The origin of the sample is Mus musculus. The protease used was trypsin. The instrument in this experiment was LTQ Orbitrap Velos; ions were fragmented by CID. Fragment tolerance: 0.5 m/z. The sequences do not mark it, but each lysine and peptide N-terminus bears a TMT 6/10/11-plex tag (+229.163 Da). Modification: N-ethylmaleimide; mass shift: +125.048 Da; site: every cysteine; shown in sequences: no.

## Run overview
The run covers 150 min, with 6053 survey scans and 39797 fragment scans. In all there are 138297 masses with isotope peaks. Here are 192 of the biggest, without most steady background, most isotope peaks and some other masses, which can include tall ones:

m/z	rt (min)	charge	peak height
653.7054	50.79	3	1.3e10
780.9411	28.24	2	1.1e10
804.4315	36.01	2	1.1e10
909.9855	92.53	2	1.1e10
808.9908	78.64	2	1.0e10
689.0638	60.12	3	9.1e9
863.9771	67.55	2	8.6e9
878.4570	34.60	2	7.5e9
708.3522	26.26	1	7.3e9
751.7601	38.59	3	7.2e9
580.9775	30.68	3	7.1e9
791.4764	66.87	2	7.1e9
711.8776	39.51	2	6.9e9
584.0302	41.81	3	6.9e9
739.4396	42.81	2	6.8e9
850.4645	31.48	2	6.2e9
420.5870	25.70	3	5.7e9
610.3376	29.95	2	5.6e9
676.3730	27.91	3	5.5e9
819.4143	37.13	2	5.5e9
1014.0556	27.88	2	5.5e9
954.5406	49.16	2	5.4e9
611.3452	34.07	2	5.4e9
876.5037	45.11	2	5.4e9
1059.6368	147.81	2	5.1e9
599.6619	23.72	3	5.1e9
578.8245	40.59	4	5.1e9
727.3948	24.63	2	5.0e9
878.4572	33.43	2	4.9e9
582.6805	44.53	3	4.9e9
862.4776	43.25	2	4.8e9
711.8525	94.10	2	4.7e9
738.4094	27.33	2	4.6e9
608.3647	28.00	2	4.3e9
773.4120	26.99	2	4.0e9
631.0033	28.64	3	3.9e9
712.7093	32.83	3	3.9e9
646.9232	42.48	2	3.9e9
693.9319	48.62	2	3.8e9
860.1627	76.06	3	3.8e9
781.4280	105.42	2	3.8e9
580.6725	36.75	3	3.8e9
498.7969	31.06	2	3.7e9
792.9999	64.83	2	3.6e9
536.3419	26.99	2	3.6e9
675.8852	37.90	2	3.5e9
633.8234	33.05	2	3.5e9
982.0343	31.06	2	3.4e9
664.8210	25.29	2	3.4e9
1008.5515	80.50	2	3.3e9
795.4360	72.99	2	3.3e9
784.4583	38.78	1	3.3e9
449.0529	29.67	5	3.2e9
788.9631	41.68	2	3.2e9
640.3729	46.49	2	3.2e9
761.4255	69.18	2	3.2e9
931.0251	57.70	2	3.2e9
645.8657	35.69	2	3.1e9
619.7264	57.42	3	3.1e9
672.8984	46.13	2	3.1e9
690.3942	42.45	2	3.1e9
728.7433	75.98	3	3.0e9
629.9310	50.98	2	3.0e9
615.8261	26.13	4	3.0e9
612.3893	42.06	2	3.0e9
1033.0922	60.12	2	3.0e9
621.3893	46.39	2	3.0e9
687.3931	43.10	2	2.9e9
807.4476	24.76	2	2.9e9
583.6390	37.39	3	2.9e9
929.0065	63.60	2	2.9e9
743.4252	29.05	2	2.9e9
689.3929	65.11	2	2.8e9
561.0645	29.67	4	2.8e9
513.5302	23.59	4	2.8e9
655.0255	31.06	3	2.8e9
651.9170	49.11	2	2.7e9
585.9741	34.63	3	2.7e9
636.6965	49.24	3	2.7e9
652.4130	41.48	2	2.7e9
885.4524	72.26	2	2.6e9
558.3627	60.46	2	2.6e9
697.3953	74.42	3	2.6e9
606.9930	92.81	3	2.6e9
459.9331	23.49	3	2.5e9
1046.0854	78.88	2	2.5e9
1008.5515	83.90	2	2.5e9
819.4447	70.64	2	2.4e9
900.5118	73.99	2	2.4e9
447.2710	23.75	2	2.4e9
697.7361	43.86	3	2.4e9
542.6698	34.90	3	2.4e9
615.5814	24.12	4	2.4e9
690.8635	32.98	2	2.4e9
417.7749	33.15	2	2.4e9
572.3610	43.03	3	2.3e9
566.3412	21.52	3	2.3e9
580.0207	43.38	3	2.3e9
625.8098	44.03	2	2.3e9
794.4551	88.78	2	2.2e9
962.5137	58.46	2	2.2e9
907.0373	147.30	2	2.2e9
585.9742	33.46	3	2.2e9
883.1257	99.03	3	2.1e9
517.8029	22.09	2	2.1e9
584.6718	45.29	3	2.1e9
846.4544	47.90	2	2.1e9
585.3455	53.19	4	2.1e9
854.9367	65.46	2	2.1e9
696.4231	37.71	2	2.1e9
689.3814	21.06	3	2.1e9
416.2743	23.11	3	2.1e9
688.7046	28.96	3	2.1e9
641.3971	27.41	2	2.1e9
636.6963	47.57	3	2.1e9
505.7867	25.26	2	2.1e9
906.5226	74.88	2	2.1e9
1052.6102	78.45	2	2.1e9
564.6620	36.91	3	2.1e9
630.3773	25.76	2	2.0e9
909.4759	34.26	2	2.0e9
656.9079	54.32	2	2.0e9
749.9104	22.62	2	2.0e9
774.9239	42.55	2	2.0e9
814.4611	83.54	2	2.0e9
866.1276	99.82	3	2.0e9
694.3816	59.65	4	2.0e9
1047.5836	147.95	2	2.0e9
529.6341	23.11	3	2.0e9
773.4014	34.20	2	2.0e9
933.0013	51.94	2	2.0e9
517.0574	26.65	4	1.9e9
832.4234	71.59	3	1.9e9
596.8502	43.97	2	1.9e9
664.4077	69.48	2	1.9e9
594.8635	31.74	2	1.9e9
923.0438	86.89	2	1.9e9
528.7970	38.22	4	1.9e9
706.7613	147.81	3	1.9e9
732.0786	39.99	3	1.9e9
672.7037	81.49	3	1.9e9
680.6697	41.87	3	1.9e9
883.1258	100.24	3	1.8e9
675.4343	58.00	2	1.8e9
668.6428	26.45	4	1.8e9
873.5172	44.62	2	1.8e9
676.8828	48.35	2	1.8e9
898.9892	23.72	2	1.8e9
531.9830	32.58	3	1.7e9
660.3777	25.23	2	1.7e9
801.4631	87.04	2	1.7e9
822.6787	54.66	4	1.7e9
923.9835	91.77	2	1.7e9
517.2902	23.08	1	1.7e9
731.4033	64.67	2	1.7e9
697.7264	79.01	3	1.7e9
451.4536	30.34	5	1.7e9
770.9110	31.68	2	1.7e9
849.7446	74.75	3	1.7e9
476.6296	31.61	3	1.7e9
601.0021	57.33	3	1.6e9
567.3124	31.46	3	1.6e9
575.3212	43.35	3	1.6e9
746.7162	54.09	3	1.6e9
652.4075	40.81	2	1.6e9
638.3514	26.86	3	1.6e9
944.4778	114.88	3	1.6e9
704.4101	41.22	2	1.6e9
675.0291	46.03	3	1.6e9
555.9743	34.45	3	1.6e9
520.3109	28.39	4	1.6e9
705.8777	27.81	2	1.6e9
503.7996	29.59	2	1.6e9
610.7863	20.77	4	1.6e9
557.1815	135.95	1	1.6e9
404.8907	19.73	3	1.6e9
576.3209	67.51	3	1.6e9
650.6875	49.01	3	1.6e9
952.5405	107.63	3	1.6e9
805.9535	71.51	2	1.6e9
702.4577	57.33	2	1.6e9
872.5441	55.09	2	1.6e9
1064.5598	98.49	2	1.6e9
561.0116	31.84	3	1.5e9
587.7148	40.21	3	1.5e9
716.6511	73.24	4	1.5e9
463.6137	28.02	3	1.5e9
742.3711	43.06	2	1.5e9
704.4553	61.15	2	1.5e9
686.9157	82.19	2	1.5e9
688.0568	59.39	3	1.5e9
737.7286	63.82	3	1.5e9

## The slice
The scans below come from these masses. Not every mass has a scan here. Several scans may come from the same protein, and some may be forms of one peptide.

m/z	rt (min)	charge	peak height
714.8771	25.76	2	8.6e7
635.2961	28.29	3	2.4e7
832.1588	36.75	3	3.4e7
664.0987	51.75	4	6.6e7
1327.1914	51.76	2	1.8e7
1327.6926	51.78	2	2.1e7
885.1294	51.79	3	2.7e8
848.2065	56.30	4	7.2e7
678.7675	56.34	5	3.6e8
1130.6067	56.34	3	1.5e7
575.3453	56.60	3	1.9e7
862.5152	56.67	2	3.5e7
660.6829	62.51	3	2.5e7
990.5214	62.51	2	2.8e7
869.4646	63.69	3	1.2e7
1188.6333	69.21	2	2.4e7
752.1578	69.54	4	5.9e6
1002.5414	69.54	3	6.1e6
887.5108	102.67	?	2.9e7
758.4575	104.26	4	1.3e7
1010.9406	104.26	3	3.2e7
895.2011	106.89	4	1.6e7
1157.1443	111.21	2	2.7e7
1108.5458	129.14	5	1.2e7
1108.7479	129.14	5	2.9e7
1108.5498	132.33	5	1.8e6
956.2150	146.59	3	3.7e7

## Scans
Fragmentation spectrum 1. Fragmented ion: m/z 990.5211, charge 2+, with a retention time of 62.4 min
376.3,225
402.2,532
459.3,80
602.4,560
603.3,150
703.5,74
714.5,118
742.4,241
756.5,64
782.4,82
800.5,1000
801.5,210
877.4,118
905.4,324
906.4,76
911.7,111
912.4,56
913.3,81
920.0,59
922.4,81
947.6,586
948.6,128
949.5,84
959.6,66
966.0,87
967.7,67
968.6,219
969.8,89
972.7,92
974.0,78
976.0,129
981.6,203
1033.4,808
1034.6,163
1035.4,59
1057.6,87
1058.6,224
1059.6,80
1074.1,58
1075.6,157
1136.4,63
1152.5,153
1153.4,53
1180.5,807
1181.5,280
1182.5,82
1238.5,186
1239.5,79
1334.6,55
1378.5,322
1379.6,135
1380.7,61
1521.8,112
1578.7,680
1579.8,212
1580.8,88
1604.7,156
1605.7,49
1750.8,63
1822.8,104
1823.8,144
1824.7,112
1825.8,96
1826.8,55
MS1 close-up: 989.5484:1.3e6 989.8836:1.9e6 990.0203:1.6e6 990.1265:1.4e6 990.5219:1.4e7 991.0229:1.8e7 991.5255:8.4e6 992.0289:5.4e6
Proposed peptide: GDGPWYQFPTPEK
Chance of being right: 0.99
Assignments: y1 = 376.3; b2 = 402.2; b3 = 459.3; y3 = 602.4; y3+i = 603.3; y4 = 703.5; b5 = 742.4; y5-H2O = 782.4; y5 = 800.5; y5+i = 801.5; a6 = 877.4; b6 = 905.4; b6+i = 906.4; y6 = 947.6; y6+i = 948.6; precursor-H2O²⁺ = 981.6; b7 = 1033.4; b7+i = 1034.6; y7-H2O = 1057.6; y7-NH3 = 1058.6; y7-NH3+i = 1059.6; y7 = 1075.6; b8 = 1180.5; b8+i = 1181.5; y8 = 1238.5; y8+i = 1239.5; b10 = 1378.5; b10+i = 1379.6; y10 = 1521.8; y11 = 1578.7; y11+i = 1579.8; b12 = 1604.7; b12+i = 1605.7

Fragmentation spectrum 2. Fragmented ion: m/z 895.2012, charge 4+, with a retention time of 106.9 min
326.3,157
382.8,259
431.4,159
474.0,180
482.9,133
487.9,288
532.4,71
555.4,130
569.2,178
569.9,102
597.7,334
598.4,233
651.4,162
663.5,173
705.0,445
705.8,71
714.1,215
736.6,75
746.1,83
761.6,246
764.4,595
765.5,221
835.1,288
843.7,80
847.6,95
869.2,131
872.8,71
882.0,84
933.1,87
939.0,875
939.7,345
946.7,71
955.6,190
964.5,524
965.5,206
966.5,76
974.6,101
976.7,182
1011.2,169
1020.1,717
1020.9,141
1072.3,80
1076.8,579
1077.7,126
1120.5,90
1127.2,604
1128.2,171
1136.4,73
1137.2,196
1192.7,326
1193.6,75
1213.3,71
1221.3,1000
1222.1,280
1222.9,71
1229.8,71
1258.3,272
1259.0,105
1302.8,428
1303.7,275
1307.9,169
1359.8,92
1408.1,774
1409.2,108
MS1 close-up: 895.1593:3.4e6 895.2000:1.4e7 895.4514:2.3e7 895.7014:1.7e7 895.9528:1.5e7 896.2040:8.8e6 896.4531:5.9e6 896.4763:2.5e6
Proposed peptide: VHGQLPLYGMTIEESEEEWGVPHCLTLR
Chance of being right: 0.99
Assignments: b4²⁺ = 326.3; b5²⁺ = 382.8; b6²⁺ = 431.4; y7²⁺ = 482.9; b7²⁺ = 487.9; y8²⁺ = 532.4; b8²⁺ = 569.2; b9²⁺ = 597.7; b4 = 651.4; b10²⁺ = 663.5; b11²⁺ = 714.1; a5 = 736.6; b5 = 764.4; b5+i = 765.5; b13²⁺ = 835.1; y13²⁺ = 847.6; y14-H2O²⁺ = 882.0; y23³⁺ = 939.0; y15²⁺ = 955.6; y7 = 964.5; y7+i = 965.5; b7 = 974.6; y24³⁺ = 976.7; y16²⁺ = 1020.1; b17²⁺ = 1072.3; y17²⁺ = 1076.8; y9 = 1120.5; y18²⁺ = 1127.2; b18²⁺ = 1136.4; y19²⁺ = 1192.7; y20²⁺ = 1221.3; b19²⁺ = 1229.8; b20²⁺ = 1258.3; y21²⁺ = 1302.8; b21²⁺ = 1307.9; y23²⁺ = 1408.1

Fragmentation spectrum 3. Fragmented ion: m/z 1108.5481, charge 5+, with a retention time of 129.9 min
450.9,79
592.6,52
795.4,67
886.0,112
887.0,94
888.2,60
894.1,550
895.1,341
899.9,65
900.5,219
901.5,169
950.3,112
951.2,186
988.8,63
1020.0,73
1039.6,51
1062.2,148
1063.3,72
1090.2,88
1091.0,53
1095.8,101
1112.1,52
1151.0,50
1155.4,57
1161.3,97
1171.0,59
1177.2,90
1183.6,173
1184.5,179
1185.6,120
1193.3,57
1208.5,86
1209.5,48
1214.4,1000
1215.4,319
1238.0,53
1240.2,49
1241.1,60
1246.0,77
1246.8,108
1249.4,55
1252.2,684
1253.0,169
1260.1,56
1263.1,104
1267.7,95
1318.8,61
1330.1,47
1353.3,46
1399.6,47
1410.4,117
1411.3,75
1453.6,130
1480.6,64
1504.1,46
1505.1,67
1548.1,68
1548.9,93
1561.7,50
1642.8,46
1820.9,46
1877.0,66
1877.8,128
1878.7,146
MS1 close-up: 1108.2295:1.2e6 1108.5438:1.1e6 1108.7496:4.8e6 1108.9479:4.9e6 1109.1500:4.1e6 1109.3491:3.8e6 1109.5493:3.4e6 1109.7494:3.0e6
Proposed peptide: MATVYPEPQNKEEFVSSQMYSTNYDQILPDCYPWPAEVQK
Chance of being right: 0.90
Assignments: y6²⁺ = 450.9; b5 = 795.4; y12²⁺ = 894.1; y6 = 900.5; b13²⁺ = 988.8; b14²⁺ = 1062.2; b16²⁺ = 1155.4; y8 = 1183.6; b9 = 1246.8; b18²⁺ = 1263.1; b21²⁺ = 1453.6; b28²⁺ = 1877.0

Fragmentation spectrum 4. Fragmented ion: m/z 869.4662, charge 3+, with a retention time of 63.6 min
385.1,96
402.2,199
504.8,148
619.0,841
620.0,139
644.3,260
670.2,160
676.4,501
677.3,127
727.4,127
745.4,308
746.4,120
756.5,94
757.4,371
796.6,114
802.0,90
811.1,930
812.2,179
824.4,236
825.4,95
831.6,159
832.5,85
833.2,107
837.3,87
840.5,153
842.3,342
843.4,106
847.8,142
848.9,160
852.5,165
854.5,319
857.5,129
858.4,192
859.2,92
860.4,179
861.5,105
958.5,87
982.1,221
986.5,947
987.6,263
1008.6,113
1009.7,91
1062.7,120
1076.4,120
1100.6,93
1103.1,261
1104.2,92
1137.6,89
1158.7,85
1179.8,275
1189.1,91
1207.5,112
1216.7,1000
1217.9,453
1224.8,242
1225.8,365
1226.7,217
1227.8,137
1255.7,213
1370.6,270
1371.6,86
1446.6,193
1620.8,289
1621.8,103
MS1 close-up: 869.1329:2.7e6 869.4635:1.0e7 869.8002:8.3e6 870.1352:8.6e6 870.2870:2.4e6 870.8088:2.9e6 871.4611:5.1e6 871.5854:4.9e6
Proposed peptide: GDLETLQPGDDVEFTIKDR
Chance of being right: 0.99
Assignments: b2 = 402.2; y6²⁺ = 504.8; y8²⁺ = 619.0; b4 = 644.3; y9²⁺ = 676.4; b5-H2O = 727.4; b5 = 745.4; b5+i = 746.4; y12-H2O²⁺ = 802.0; y12²⁺ = 811.1; b6-H2O = 840.5; b6 = 858.4; b6+i = 859.2; y5 = 861.5; a7 = 958.5; y15²⁺ = 982.1; b7 = 986.5; b7+i = 987.6; y6 = 1008.6; y6+i = 1009.7; y17²⁺ = 1103.1; y7 = 1137.6; b18²⁺ = 1216.7; b10 = 1255.7; b11 = 1370.6; b11+i = 1371.6; y12 = 1620.8; y12+i = 1621.8

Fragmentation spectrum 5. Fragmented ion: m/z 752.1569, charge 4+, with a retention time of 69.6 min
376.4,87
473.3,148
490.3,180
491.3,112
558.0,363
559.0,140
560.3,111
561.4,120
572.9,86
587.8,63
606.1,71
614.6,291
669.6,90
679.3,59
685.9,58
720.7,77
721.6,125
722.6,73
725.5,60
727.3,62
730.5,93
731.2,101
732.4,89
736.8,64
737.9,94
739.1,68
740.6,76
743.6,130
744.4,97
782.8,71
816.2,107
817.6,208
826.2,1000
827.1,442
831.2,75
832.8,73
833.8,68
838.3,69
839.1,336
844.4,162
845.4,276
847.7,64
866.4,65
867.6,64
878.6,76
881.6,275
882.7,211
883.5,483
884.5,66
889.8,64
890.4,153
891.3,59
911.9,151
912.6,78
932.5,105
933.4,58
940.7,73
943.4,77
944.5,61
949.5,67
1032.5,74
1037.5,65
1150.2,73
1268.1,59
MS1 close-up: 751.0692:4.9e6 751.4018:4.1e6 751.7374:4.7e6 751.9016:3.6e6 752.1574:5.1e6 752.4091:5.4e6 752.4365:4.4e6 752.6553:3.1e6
Proposed peptide: EMPGSLVNGLQPLPAHQENGFSPK
Chance of being right: 0.99
Assignments: y1 = 376.4; y2 = 473.3; b2 = 490.3; b9²⁺ = 558.0; y3 = 560.3; y18³⁺ = 721.6; y13²⁺ = 826.2; b6 = 844.4; y6 = 878.6; y23³⁺ = 883.5; y14²⁺ = 890.4; b7 = 943.4; b20²⁺ = 1150.2

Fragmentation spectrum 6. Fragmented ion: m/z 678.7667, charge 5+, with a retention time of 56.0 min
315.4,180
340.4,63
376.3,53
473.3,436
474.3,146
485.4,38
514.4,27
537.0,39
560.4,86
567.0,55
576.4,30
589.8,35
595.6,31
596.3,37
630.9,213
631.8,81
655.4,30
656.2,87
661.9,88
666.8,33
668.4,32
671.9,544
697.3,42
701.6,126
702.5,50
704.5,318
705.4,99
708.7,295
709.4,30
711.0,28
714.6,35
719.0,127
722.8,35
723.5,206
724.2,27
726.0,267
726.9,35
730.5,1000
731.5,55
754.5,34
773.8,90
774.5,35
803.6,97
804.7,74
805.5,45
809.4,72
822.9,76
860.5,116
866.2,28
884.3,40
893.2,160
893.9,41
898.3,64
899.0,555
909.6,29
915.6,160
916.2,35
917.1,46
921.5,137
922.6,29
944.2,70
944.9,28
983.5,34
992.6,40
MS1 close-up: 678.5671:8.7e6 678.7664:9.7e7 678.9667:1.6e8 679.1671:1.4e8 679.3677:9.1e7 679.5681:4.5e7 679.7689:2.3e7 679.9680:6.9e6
Proposed peptide: ARGDGPWYQFPTPEKEFIDHSPK
Chance of being right: 0.99
Assignments: b4²⁺ = 315.4; y1 = 376.3; y2 = 473.3; y2+i = 474.3; b3 = 514.4; y3 = 560.4; b9²⁺ = 630.9; y13³⁺ = 661.9; b5-H2O = 668.4; y4 = 697.3; b10²⁺ = 704.5; b15³⁺ = 730.5; b16³⁺ = 773.8; b12²⁺ = 803.6; y11²⁺ = 893.2; b19³⁺ = 899.0; y19³⁺ = 921.5

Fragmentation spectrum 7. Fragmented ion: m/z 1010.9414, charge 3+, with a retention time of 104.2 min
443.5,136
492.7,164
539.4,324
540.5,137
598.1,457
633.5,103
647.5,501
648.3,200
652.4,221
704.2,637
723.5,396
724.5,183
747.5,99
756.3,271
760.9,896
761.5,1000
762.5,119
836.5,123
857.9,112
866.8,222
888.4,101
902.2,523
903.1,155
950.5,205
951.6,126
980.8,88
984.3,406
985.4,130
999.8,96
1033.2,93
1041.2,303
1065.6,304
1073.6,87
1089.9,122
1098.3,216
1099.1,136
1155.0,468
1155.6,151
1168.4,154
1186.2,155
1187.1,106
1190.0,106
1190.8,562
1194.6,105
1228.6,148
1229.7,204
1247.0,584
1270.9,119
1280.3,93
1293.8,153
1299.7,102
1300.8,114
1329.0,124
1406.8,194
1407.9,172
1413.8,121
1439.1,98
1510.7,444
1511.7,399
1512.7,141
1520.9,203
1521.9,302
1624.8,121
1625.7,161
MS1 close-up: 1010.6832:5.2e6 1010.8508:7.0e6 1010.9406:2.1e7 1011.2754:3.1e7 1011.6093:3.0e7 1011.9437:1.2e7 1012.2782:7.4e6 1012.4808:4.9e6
Proposed peptide: NAIKVPIVINPNAYDNLAIYK
Chance of being right: 0.99
Assignments: b4²⁺ = 443.5; b5²⁺ = 492.7; y2 = 539.4; y2+i = 540.5; b7²⁺ = 598.1; b8²⁺ = 647.5; y3 = 652.4; b9²⁺ = 704.2; y4 = 723.5; y4+i = 724.5; y11²⁺ = 756.3; b10²⁺ = 760.9; y5 = 836.5; b12²⁺ = 866.8; b13²⁺ = 902.2; y6 = 950.5; y6+i = 951.6; b15²⁺ = 1041.2; y7 = 1065.6; y17²⁺ = 1073.6; b16²⁺ = 1098.3; b17²⁺ = 1155.0; y8 = 1228.6; b19²⁺ = 1247.0; b8 = 1293.8; y9 = 1299.7; b9 = 1406.8; b9+i = 1407.9; y10 = 1413.8; y11 = 1510.7; y11+i = 1511.7; b10 = 1520.9; y12 = 1624.8

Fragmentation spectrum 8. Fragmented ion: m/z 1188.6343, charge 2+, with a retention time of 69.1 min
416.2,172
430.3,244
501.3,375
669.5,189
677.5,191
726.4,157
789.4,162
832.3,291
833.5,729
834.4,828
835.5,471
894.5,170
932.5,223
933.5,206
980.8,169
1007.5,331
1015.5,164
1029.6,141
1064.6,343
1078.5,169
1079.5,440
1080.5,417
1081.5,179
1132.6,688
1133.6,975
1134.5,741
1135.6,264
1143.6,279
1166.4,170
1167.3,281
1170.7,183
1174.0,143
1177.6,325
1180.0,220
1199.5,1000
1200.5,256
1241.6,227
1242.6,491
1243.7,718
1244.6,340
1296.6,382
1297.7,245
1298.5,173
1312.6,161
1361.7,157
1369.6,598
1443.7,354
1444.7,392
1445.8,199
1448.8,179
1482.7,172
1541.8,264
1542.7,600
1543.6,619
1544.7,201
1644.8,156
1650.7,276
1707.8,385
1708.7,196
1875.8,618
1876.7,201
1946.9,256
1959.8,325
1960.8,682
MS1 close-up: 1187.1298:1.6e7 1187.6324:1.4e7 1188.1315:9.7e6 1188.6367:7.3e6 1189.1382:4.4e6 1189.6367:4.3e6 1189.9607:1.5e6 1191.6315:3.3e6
Proposed peptide: AEAPAGPALGLPSPEVESGLER
Chance of being right: 0.99
Assignments: b2 = 430.3; b3 = 501.3; b5 = 669.5; b6 = 726.4; y7 = 789.4; b8 = 894.5; b9 = 1007.5; y9 = 1015.5; y21-H2O²⁺ = 1029.6; b10 = 1064.6; b11 = 1177.6; y11 = 1199.5; y11+i = 1200.5; y12 = 1312.6; b13 = 1361.7; y13 = 1369.6; y14 = 1482.7; y16 = 1650.7; y17 = 1707.8; y17+i = 1708.7; y19 = 1875.8; y19+i = 1876.7; y20 = 1946.9

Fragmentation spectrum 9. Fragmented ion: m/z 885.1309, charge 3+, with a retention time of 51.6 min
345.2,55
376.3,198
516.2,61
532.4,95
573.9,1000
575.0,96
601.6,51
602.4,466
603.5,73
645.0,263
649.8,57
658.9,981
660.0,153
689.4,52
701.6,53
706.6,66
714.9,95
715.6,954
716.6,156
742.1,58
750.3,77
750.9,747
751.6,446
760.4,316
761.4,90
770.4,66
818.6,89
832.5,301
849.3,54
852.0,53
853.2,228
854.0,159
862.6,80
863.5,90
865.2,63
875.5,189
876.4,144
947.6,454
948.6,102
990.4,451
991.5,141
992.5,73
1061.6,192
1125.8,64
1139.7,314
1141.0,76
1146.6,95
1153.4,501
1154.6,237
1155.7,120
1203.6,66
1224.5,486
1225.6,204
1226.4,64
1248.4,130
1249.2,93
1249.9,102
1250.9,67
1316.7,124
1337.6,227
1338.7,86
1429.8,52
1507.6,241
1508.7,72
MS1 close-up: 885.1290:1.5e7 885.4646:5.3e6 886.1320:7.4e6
Proposed peptide: DKEAEDGIIAYDDCGVK
Chance of being right: 0.99
Assignments: b1 = 345.2; y1 = 376.3; b5²⁺ = 516.2; y3 = 532.4; b6²⁺ = 573.9; b7²⁺ = 602.4; b8-H2O²⁺ = 649.8; b8²⁺ = 658.9; b9²⁺ = 715.6; b10²⁺ = 750.9; y4 = 760.4; y4+i = 761.4; y16³⁺ = 770.4; b11²⁺ = 832.5; y5 = 875.5; b13²⁺ = 947.6; y6 = 990.4; y6+i = 991.5; b14²⁺ = 1061.6; b16²⁺ = 1139.7; b6 = 1146.6; y7 = 1153.4; y7+i = 1154.6; b7 = 1203.6; y8 = 1224.5; y8+i = 1225.6; b8 = 1316.7; y9 = 1337.6; y9+i = 1338.7; b9 = 1429.8; y11 = 1507.6; y11+i = 1508.7

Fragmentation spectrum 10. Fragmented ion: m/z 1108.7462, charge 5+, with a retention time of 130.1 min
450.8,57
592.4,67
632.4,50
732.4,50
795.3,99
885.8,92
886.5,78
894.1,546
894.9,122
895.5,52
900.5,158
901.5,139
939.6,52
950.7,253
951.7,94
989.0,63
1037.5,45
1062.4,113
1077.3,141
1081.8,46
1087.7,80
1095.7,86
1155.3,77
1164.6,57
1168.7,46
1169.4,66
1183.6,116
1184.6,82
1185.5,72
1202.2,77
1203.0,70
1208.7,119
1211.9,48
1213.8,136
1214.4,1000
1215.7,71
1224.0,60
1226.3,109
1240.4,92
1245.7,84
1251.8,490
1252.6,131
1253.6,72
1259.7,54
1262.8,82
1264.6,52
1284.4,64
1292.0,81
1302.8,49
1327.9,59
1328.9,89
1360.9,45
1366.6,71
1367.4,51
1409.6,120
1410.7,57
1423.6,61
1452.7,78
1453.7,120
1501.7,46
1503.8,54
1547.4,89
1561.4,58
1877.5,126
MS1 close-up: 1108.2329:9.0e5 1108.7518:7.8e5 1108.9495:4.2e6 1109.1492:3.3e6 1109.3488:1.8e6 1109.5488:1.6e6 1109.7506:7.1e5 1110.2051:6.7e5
Proposed peptide: MATVYPEPQN(+0.98)KEEFVSSQMYSTNYDQILPDCYPWPAEVQK
Chance of being right: 0.25
Alternative assignments: MATVYPEPQ(+0.98)NKEEFVSSQMYSTNYDQILPDCYPWPAEVQK, probability 0.20; MATVYPEPQNKEEFVSSQMYSTN(+0.98)YDQILPDCYPWPAEVQK, probability 0.15; MATVYPEPQNKEEFVSSQMYSTNYDQILPDCYPWPAEVQK as its M+1 isotope, probability 0.10; something unlisted, probability 0.30
Assignments (top candidate): y6²⁺ = 450.8; y8²⁺ = 592.4; b4 = 632.4; y4 = 732.4; b5 = 795.3; y12²⁺ = 894.1; y6 = 900.5; y13²⁺ = 950.7; b13²⁺ = 989.0; b14²⁺ = 1062.4; y8 = 1183.6; y8+i = 1184.6; b27³⁺ = 1214.4; b19²⁺ = 1328.9; b21²⁺ = 1453.7; b23²⁺ = 1561.4; b28²⁺ = 1877.5

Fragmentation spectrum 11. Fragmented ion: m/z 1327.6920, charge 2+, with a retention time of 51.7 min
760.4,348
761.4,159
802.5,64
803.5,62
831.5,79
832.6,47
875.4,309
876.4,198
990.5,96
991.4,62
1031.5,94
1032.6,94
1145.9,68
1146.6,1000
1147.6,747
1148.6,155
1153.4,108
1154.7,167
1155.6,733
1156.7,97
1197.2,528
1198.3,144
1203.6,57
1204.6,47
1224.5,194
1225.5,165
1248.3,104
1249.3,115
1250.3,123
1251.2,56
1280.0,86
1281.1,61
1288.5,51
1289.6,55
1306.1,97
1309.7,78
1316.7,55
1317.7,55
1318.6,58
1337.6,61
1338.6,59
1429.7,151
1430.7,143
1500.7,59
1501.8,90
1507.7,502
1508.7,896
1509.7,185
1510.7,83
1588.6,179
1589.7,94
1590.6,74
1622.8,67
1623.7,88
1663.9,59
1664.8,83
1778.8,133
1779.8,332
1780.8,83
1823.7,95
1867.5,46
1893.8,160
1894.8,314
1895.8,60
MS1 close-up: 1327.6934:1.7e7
Proposed peptide: DKEAEDGIIAYDDCGVK as its M+1 isotope
Chance of being right: 0.99
Assignments: y4 = 760.4; y4+i = 761.4; b3 = 831.5; b3+i = 832.6; y5 = 875.4; y5+i = 876.4; y6 = 990.5; y6+i = 991.4; b5 = 1031.5; b6 = 1146.6; b6+i = 1147.6; y7 = 1153.4; y16²⁺ = 1155.6; b7 = 1203.6; b7+i = 1204.6; y8 = 1224.5; y8+i = 1225.5; b8 = 1316.7; b8+i = 1317.7; y9 = 1337.6; y9+i = 1338.6; b9 = 1429.7; b9+i = 1430.7; b10 = 1500.7; y11 = 1507.7; y12 = 1622.8; b11 = 1663.9; b12 = 1778.8; b13 = 1893.8

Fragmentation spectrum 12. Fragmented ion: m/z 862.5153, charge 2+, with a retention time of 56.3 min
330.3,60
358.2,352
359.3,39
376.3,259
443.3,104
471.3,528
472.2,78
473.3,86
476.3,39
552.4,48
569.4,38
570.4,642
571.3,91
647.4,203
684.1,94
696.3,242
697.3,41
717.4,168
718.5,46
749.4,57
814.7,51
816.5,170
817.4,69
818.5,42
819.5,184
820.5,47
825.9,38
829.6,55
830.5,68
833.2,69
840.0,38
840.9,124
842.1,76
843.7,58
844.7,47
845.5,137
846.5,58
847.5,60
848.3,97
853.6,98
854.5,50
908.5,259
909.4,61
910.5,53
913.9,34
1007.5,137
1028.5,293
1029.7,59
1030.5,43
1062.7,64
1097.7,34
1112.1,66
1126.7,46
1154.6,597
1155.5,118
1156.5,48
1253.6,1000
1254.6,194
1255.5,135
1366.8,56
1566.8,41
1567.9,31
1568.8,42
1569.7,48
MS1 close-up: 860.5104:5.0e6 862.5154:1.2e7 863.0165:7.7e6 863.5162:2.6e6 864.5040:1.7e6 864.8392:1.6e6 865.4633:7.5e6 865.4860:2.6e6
Proposed peptide: QIPQPDVFPPK
Chance of being right: 0.99
Assignments: a1 = 330.3; b1 = 358.2; y1 = 376.3; a2 = 443.3; b2 = 471.3; b2+i = 472.2; y2 = 473.3; y3-H2O = 552.4; y3 = 570.4; y3+i = 571.3; y10²⁺ = 684.1; b4 = 696.3; b4+i = 697.3; y4 = 717.4; y4+i = 718.5; y5 = 816.5; y5+i = 817.4; precursor-H2O²⁺ = 853.6; b6 = 908.5; b6+i = 909.4; b7 = 1007.5; y7 = 1028.5; y7+i = 1029.7; a8 = 1126.7; b8 = 1154.6; b8+i = 1155.5; y9 = 1253.6; y9+i = 1254.6; y10 = 1366.8

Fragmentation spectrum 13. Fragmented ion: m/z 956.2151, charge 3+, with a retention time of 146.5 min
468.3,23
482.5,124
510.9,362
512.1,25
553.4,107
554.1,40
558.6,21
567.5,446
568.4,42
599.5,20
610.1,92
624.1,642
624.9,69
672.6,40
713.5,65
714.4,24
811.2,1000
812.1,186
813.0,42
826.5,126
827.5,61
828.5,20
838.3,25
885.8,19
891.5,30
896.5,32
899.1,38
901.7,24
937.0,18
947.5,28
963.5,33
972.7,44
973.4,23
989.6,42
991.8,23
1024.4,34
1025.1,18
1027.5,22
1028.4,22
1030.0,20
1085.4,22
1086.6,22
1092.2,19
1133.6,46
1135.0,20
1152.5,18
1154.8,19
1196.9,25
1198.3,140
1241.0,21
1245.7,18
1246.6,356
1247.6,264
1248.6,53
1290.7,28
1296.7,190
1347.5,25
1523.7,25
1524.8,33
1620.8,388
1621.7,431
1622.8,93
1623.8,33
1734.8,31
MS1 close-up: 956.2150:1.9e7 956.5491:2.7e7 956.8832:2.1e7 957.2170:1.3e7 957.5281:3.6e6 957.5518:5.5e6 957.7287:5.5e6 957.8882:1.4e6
Proposed peptide: QQLNIHGLLPPCIISQELQVLR
Chance of being right: 0.99
Assignments: b2-H2O = 468.3; b6²⁺ = 482.5; b7²⁺ = 510.9; b8²⁺ = 567.5; b3 = 599.5; b9²⁺ = 624.1; b10²⁺ = 672.6; b4 = 713.5; b4+i = 714.4; y13²⁺ = 811.2; b5 = 826.5; b5+i = 827.5; b13²⁺ = 891.5; b6 = 963.5; y8 = 972.7; b15²⁺ = 991.8; y9 = 1085.4; b8 = 1133.6; b19²⁺ = 1241.0; b9 = 1246.6; b9+i = 1247.6; y12 = 1523.7; y13 = 1620.8; y13+i = 1621.7

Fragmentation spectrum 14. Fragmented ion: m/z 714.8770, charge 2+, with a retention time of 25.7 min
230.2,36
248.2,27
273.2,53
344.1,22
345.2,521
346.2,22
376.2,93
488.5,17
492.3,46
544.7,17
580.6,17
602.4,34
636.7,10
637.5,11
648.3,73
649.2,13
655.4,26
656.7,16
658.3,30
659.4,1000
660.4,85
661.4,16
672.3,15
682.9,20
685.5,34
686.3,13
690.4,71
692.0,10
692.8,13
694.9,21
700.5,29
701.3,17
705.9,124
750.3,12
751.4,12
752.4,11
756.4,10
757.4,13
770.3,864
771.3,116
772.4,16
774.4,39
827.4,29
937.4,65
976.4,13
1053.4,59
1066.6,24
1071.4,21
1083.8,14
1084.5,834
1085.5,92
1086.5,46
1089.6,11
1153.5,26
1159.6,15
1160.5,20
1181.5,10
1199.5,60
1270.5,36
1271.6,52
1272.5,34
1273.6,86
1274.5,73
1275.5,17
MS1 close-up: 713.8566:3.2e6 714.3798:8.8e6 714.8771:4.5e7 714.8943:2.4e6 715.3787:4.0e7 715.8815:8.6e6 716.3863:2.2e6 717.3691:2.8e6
Proposed peptide: N(+0.98)FYDGPEK
Chance of being right: 0.99
Assignments: b1 = 345.2; y1 = 376.2; b2 = 492.3; y3 = 602.4; b3 = 655.4; y4 = 659.4; y4+i = 660.4; precursor-H2O²⁺ = 705.9; b4 = 770.3; b4+i = 771.3; y5 = 774.4; b5 = 827.4; y6 = 937.4; b7 = 1053.4; y7-H2O = 1066.6; y7 = 1084.5; y7+i = 1085.5

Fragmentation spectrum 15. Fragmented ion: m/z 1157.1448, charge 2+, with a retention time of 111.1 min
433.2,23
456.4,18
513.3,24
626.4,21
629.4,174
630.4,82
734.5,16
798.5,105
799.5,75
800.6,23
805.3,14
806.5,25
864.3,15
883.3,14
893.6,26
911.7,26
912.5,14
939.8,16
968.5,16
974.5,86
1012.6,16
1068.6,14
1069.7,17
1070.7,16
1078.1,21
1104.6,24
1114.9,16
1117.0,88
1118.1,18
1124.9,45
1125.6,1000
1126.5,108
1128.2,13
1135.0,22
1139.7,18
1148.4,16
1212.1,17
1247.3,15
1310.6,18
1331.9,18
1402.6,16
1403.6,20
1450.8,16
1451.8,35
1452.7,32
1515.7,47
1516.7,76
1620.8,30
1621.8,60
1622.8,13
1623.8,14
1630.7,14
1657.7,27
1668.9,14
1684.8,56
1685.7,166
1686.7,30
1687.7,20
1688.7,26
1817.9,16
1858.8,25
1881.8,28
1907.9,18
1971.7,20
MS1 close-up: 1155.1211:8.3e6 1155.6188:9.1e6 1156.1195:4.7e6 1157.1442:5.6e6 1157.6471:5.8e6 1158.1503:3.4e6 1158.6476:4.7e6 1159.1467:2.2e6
Proposed peptide: ILGLGDLGCNGM(+15.99)GIPVGK
Chance of being right: 0.99
Assignments: y2 = 433.2; b3 = 513.3; b4 = 626.4; y4 = 629.4; y4+i = 630.4; b6 = 798.5; b7-H2O = 893.6; b7 = 911.7; b7+i = 912.5; y12 = 1515.7; b14 = 1684.8

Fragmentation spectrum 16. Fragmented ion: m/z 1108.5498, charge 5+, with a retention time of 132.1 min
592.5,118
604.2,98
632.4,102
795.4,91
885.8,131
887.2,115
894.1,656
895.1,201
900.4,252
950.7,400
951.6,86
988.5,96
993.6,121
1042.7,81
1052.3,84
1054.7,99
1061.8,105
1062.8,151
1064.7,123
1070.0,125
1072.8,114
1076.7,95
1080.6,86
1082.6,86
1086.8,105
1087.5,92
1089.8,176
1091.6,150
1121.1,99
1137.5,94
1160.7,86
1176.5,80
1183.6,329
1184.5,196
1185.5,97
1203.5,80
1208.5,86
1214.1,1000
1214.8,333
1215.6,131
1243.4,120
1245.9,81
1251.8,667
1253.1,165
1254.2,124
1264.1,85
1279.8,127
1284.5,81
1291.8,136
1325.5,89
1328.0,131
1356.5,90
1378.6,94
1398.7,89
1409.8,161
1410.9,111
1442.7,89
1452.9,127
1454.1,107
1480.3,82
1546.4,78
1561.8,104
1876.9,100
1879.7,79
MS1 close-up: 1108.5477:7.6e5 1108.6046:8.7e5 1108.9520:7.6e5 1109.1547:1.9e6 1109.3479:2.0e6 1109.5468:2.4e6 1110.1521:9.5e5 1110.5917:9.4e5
Same precursor as scan 3, but 2 min later. Shared peaks include scan 3's b5, b13²⁺, b28²⁺, y6, y8 and y12²⁺.
Proposed peptide: MATVYPEPQNKEEFVSSQMYSTNYDQILPDCYPWPAEVQK
Chance of being right: 0.90
Assignments: y8²⁺ = 592.5; b4 = 632.4; b5 = 795.4; y12²⁺ = 894.1; y6 = 900.4; y13²⁺ = 950.7; b13²⁺ = 988.5; y7 = 1086.8; y8 = 1183.6; y8+i = 1184.5; b20²⁺ = 1409.8; y21²⁺ = 1442.7; b28²⁺ = 1876.9

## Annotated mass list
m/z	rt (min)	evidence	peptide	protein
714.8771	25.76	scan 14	N(+0.98)FYDGPEK	Ndufb5
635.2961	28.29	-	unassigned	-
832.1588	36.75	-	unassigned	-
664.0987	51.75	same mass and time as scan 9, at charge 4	DKEAEDGIIAYDDCGVK	Csde1
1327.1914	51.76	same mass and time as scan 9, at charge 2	DKEAEDGIIAYDDCGVK	Csde1
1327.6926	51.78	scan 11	DKEAEDGIIAYDDCGVK as its M+1 isotope	Csde1
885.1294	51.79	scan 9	DKEAEDGIIAYDDCGVK	Csde1
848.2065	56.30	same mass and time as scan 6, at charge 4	ARGDGPWYQFPTPEKEFIDHSPK	Ndufb5
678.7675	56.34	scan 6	ARGDGPWYQFPTPEKEFIDHSPK	Ndufb5
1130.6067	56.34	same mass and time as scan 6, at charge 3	ARGDGPWYQFPTPEKEFIDHSPK	Ndufb5
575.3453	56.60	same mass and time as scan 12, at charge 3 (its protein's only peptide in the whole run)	QIPQPDVFPPK	Atp2b4 (rests on one peptide)
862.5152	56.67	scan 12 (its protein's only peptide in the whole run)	QIPQPDVFPPK	Atp2b4 (rests on one peptide)
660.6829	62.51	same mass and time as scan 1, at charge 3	GDGPWYQFPTPEK	Ndufb5
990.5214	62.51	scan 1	GDGPWYQFPTPEK	Ndufb5
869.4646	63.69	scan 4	GDLETLQPGDDVEFTIKDR	Csde1
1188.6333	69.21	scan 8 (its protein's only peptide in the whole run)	AEAPAGPALGLPSPEVESGLER	Ncbp3 (rests on one peptide)
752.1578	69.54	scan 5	EMPGSLVNGLQPLPAHQENGFSPK	Map7d1
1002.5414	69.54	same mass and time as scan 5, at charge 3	EMPGSLVNGLQPLPAHQENGFSPK	Map7d1
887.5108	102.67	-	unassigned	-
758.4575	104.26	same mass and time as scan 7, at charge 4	NAIKVPIVINPNAYDNLAIYK	Peak1
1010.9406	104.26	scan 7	NAIKVPIVINPNAYDNLAIYK	Peak1
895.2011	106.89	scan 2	VHGQLPLYGMTIEESEEEWGVPHCLTLR	Farp1
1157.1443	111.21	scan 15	ILGLGDLGCNGM(+15.99)GIPVGK	Me1
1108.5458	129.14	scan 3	MATVYPEPQNKEEFVSSQMYSTNYDQILPDCYPWPAEVQK	Me1
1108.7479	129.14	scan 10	MATVYPEPQN(+0.98)KEEFVSSQMYSTNYDQILPDCYPWPAEVQK (only a guess)	Me1, if the peptide is right
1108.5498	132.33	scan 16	MATVYPEPQNKEEFVSSQMYSTNYDQILPDCYPWPAEVQK	Me1
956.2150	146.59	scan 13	QQLNIHGLLPPCIISQELQVLR	Me1

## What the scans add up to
- Scans 1, 6 and 14: 3 peptides of NADH dehydrogenase [ubiquinone] 1 beta subcomplex subunit 5, mitochondrial (Ndufb5, Q9CQH3). These scans cover residues 124-131 and 162-184 of its 189 residues.
- Scans 3, 13, 15 and 16: 3 peptides of NADP-dependent malic enzyme (Me1, P06801). These scans cover residues 36-57, 156-173 and 526-565 of its 572 residues. Scan 10 may belong here too.
- Scans 4, 9 and 11: 2 peptides of Cold shock domain-containing protein E1 (Csde1, Q91W50). These scans cover residues 218-236 and 451-467 of its 798 residues.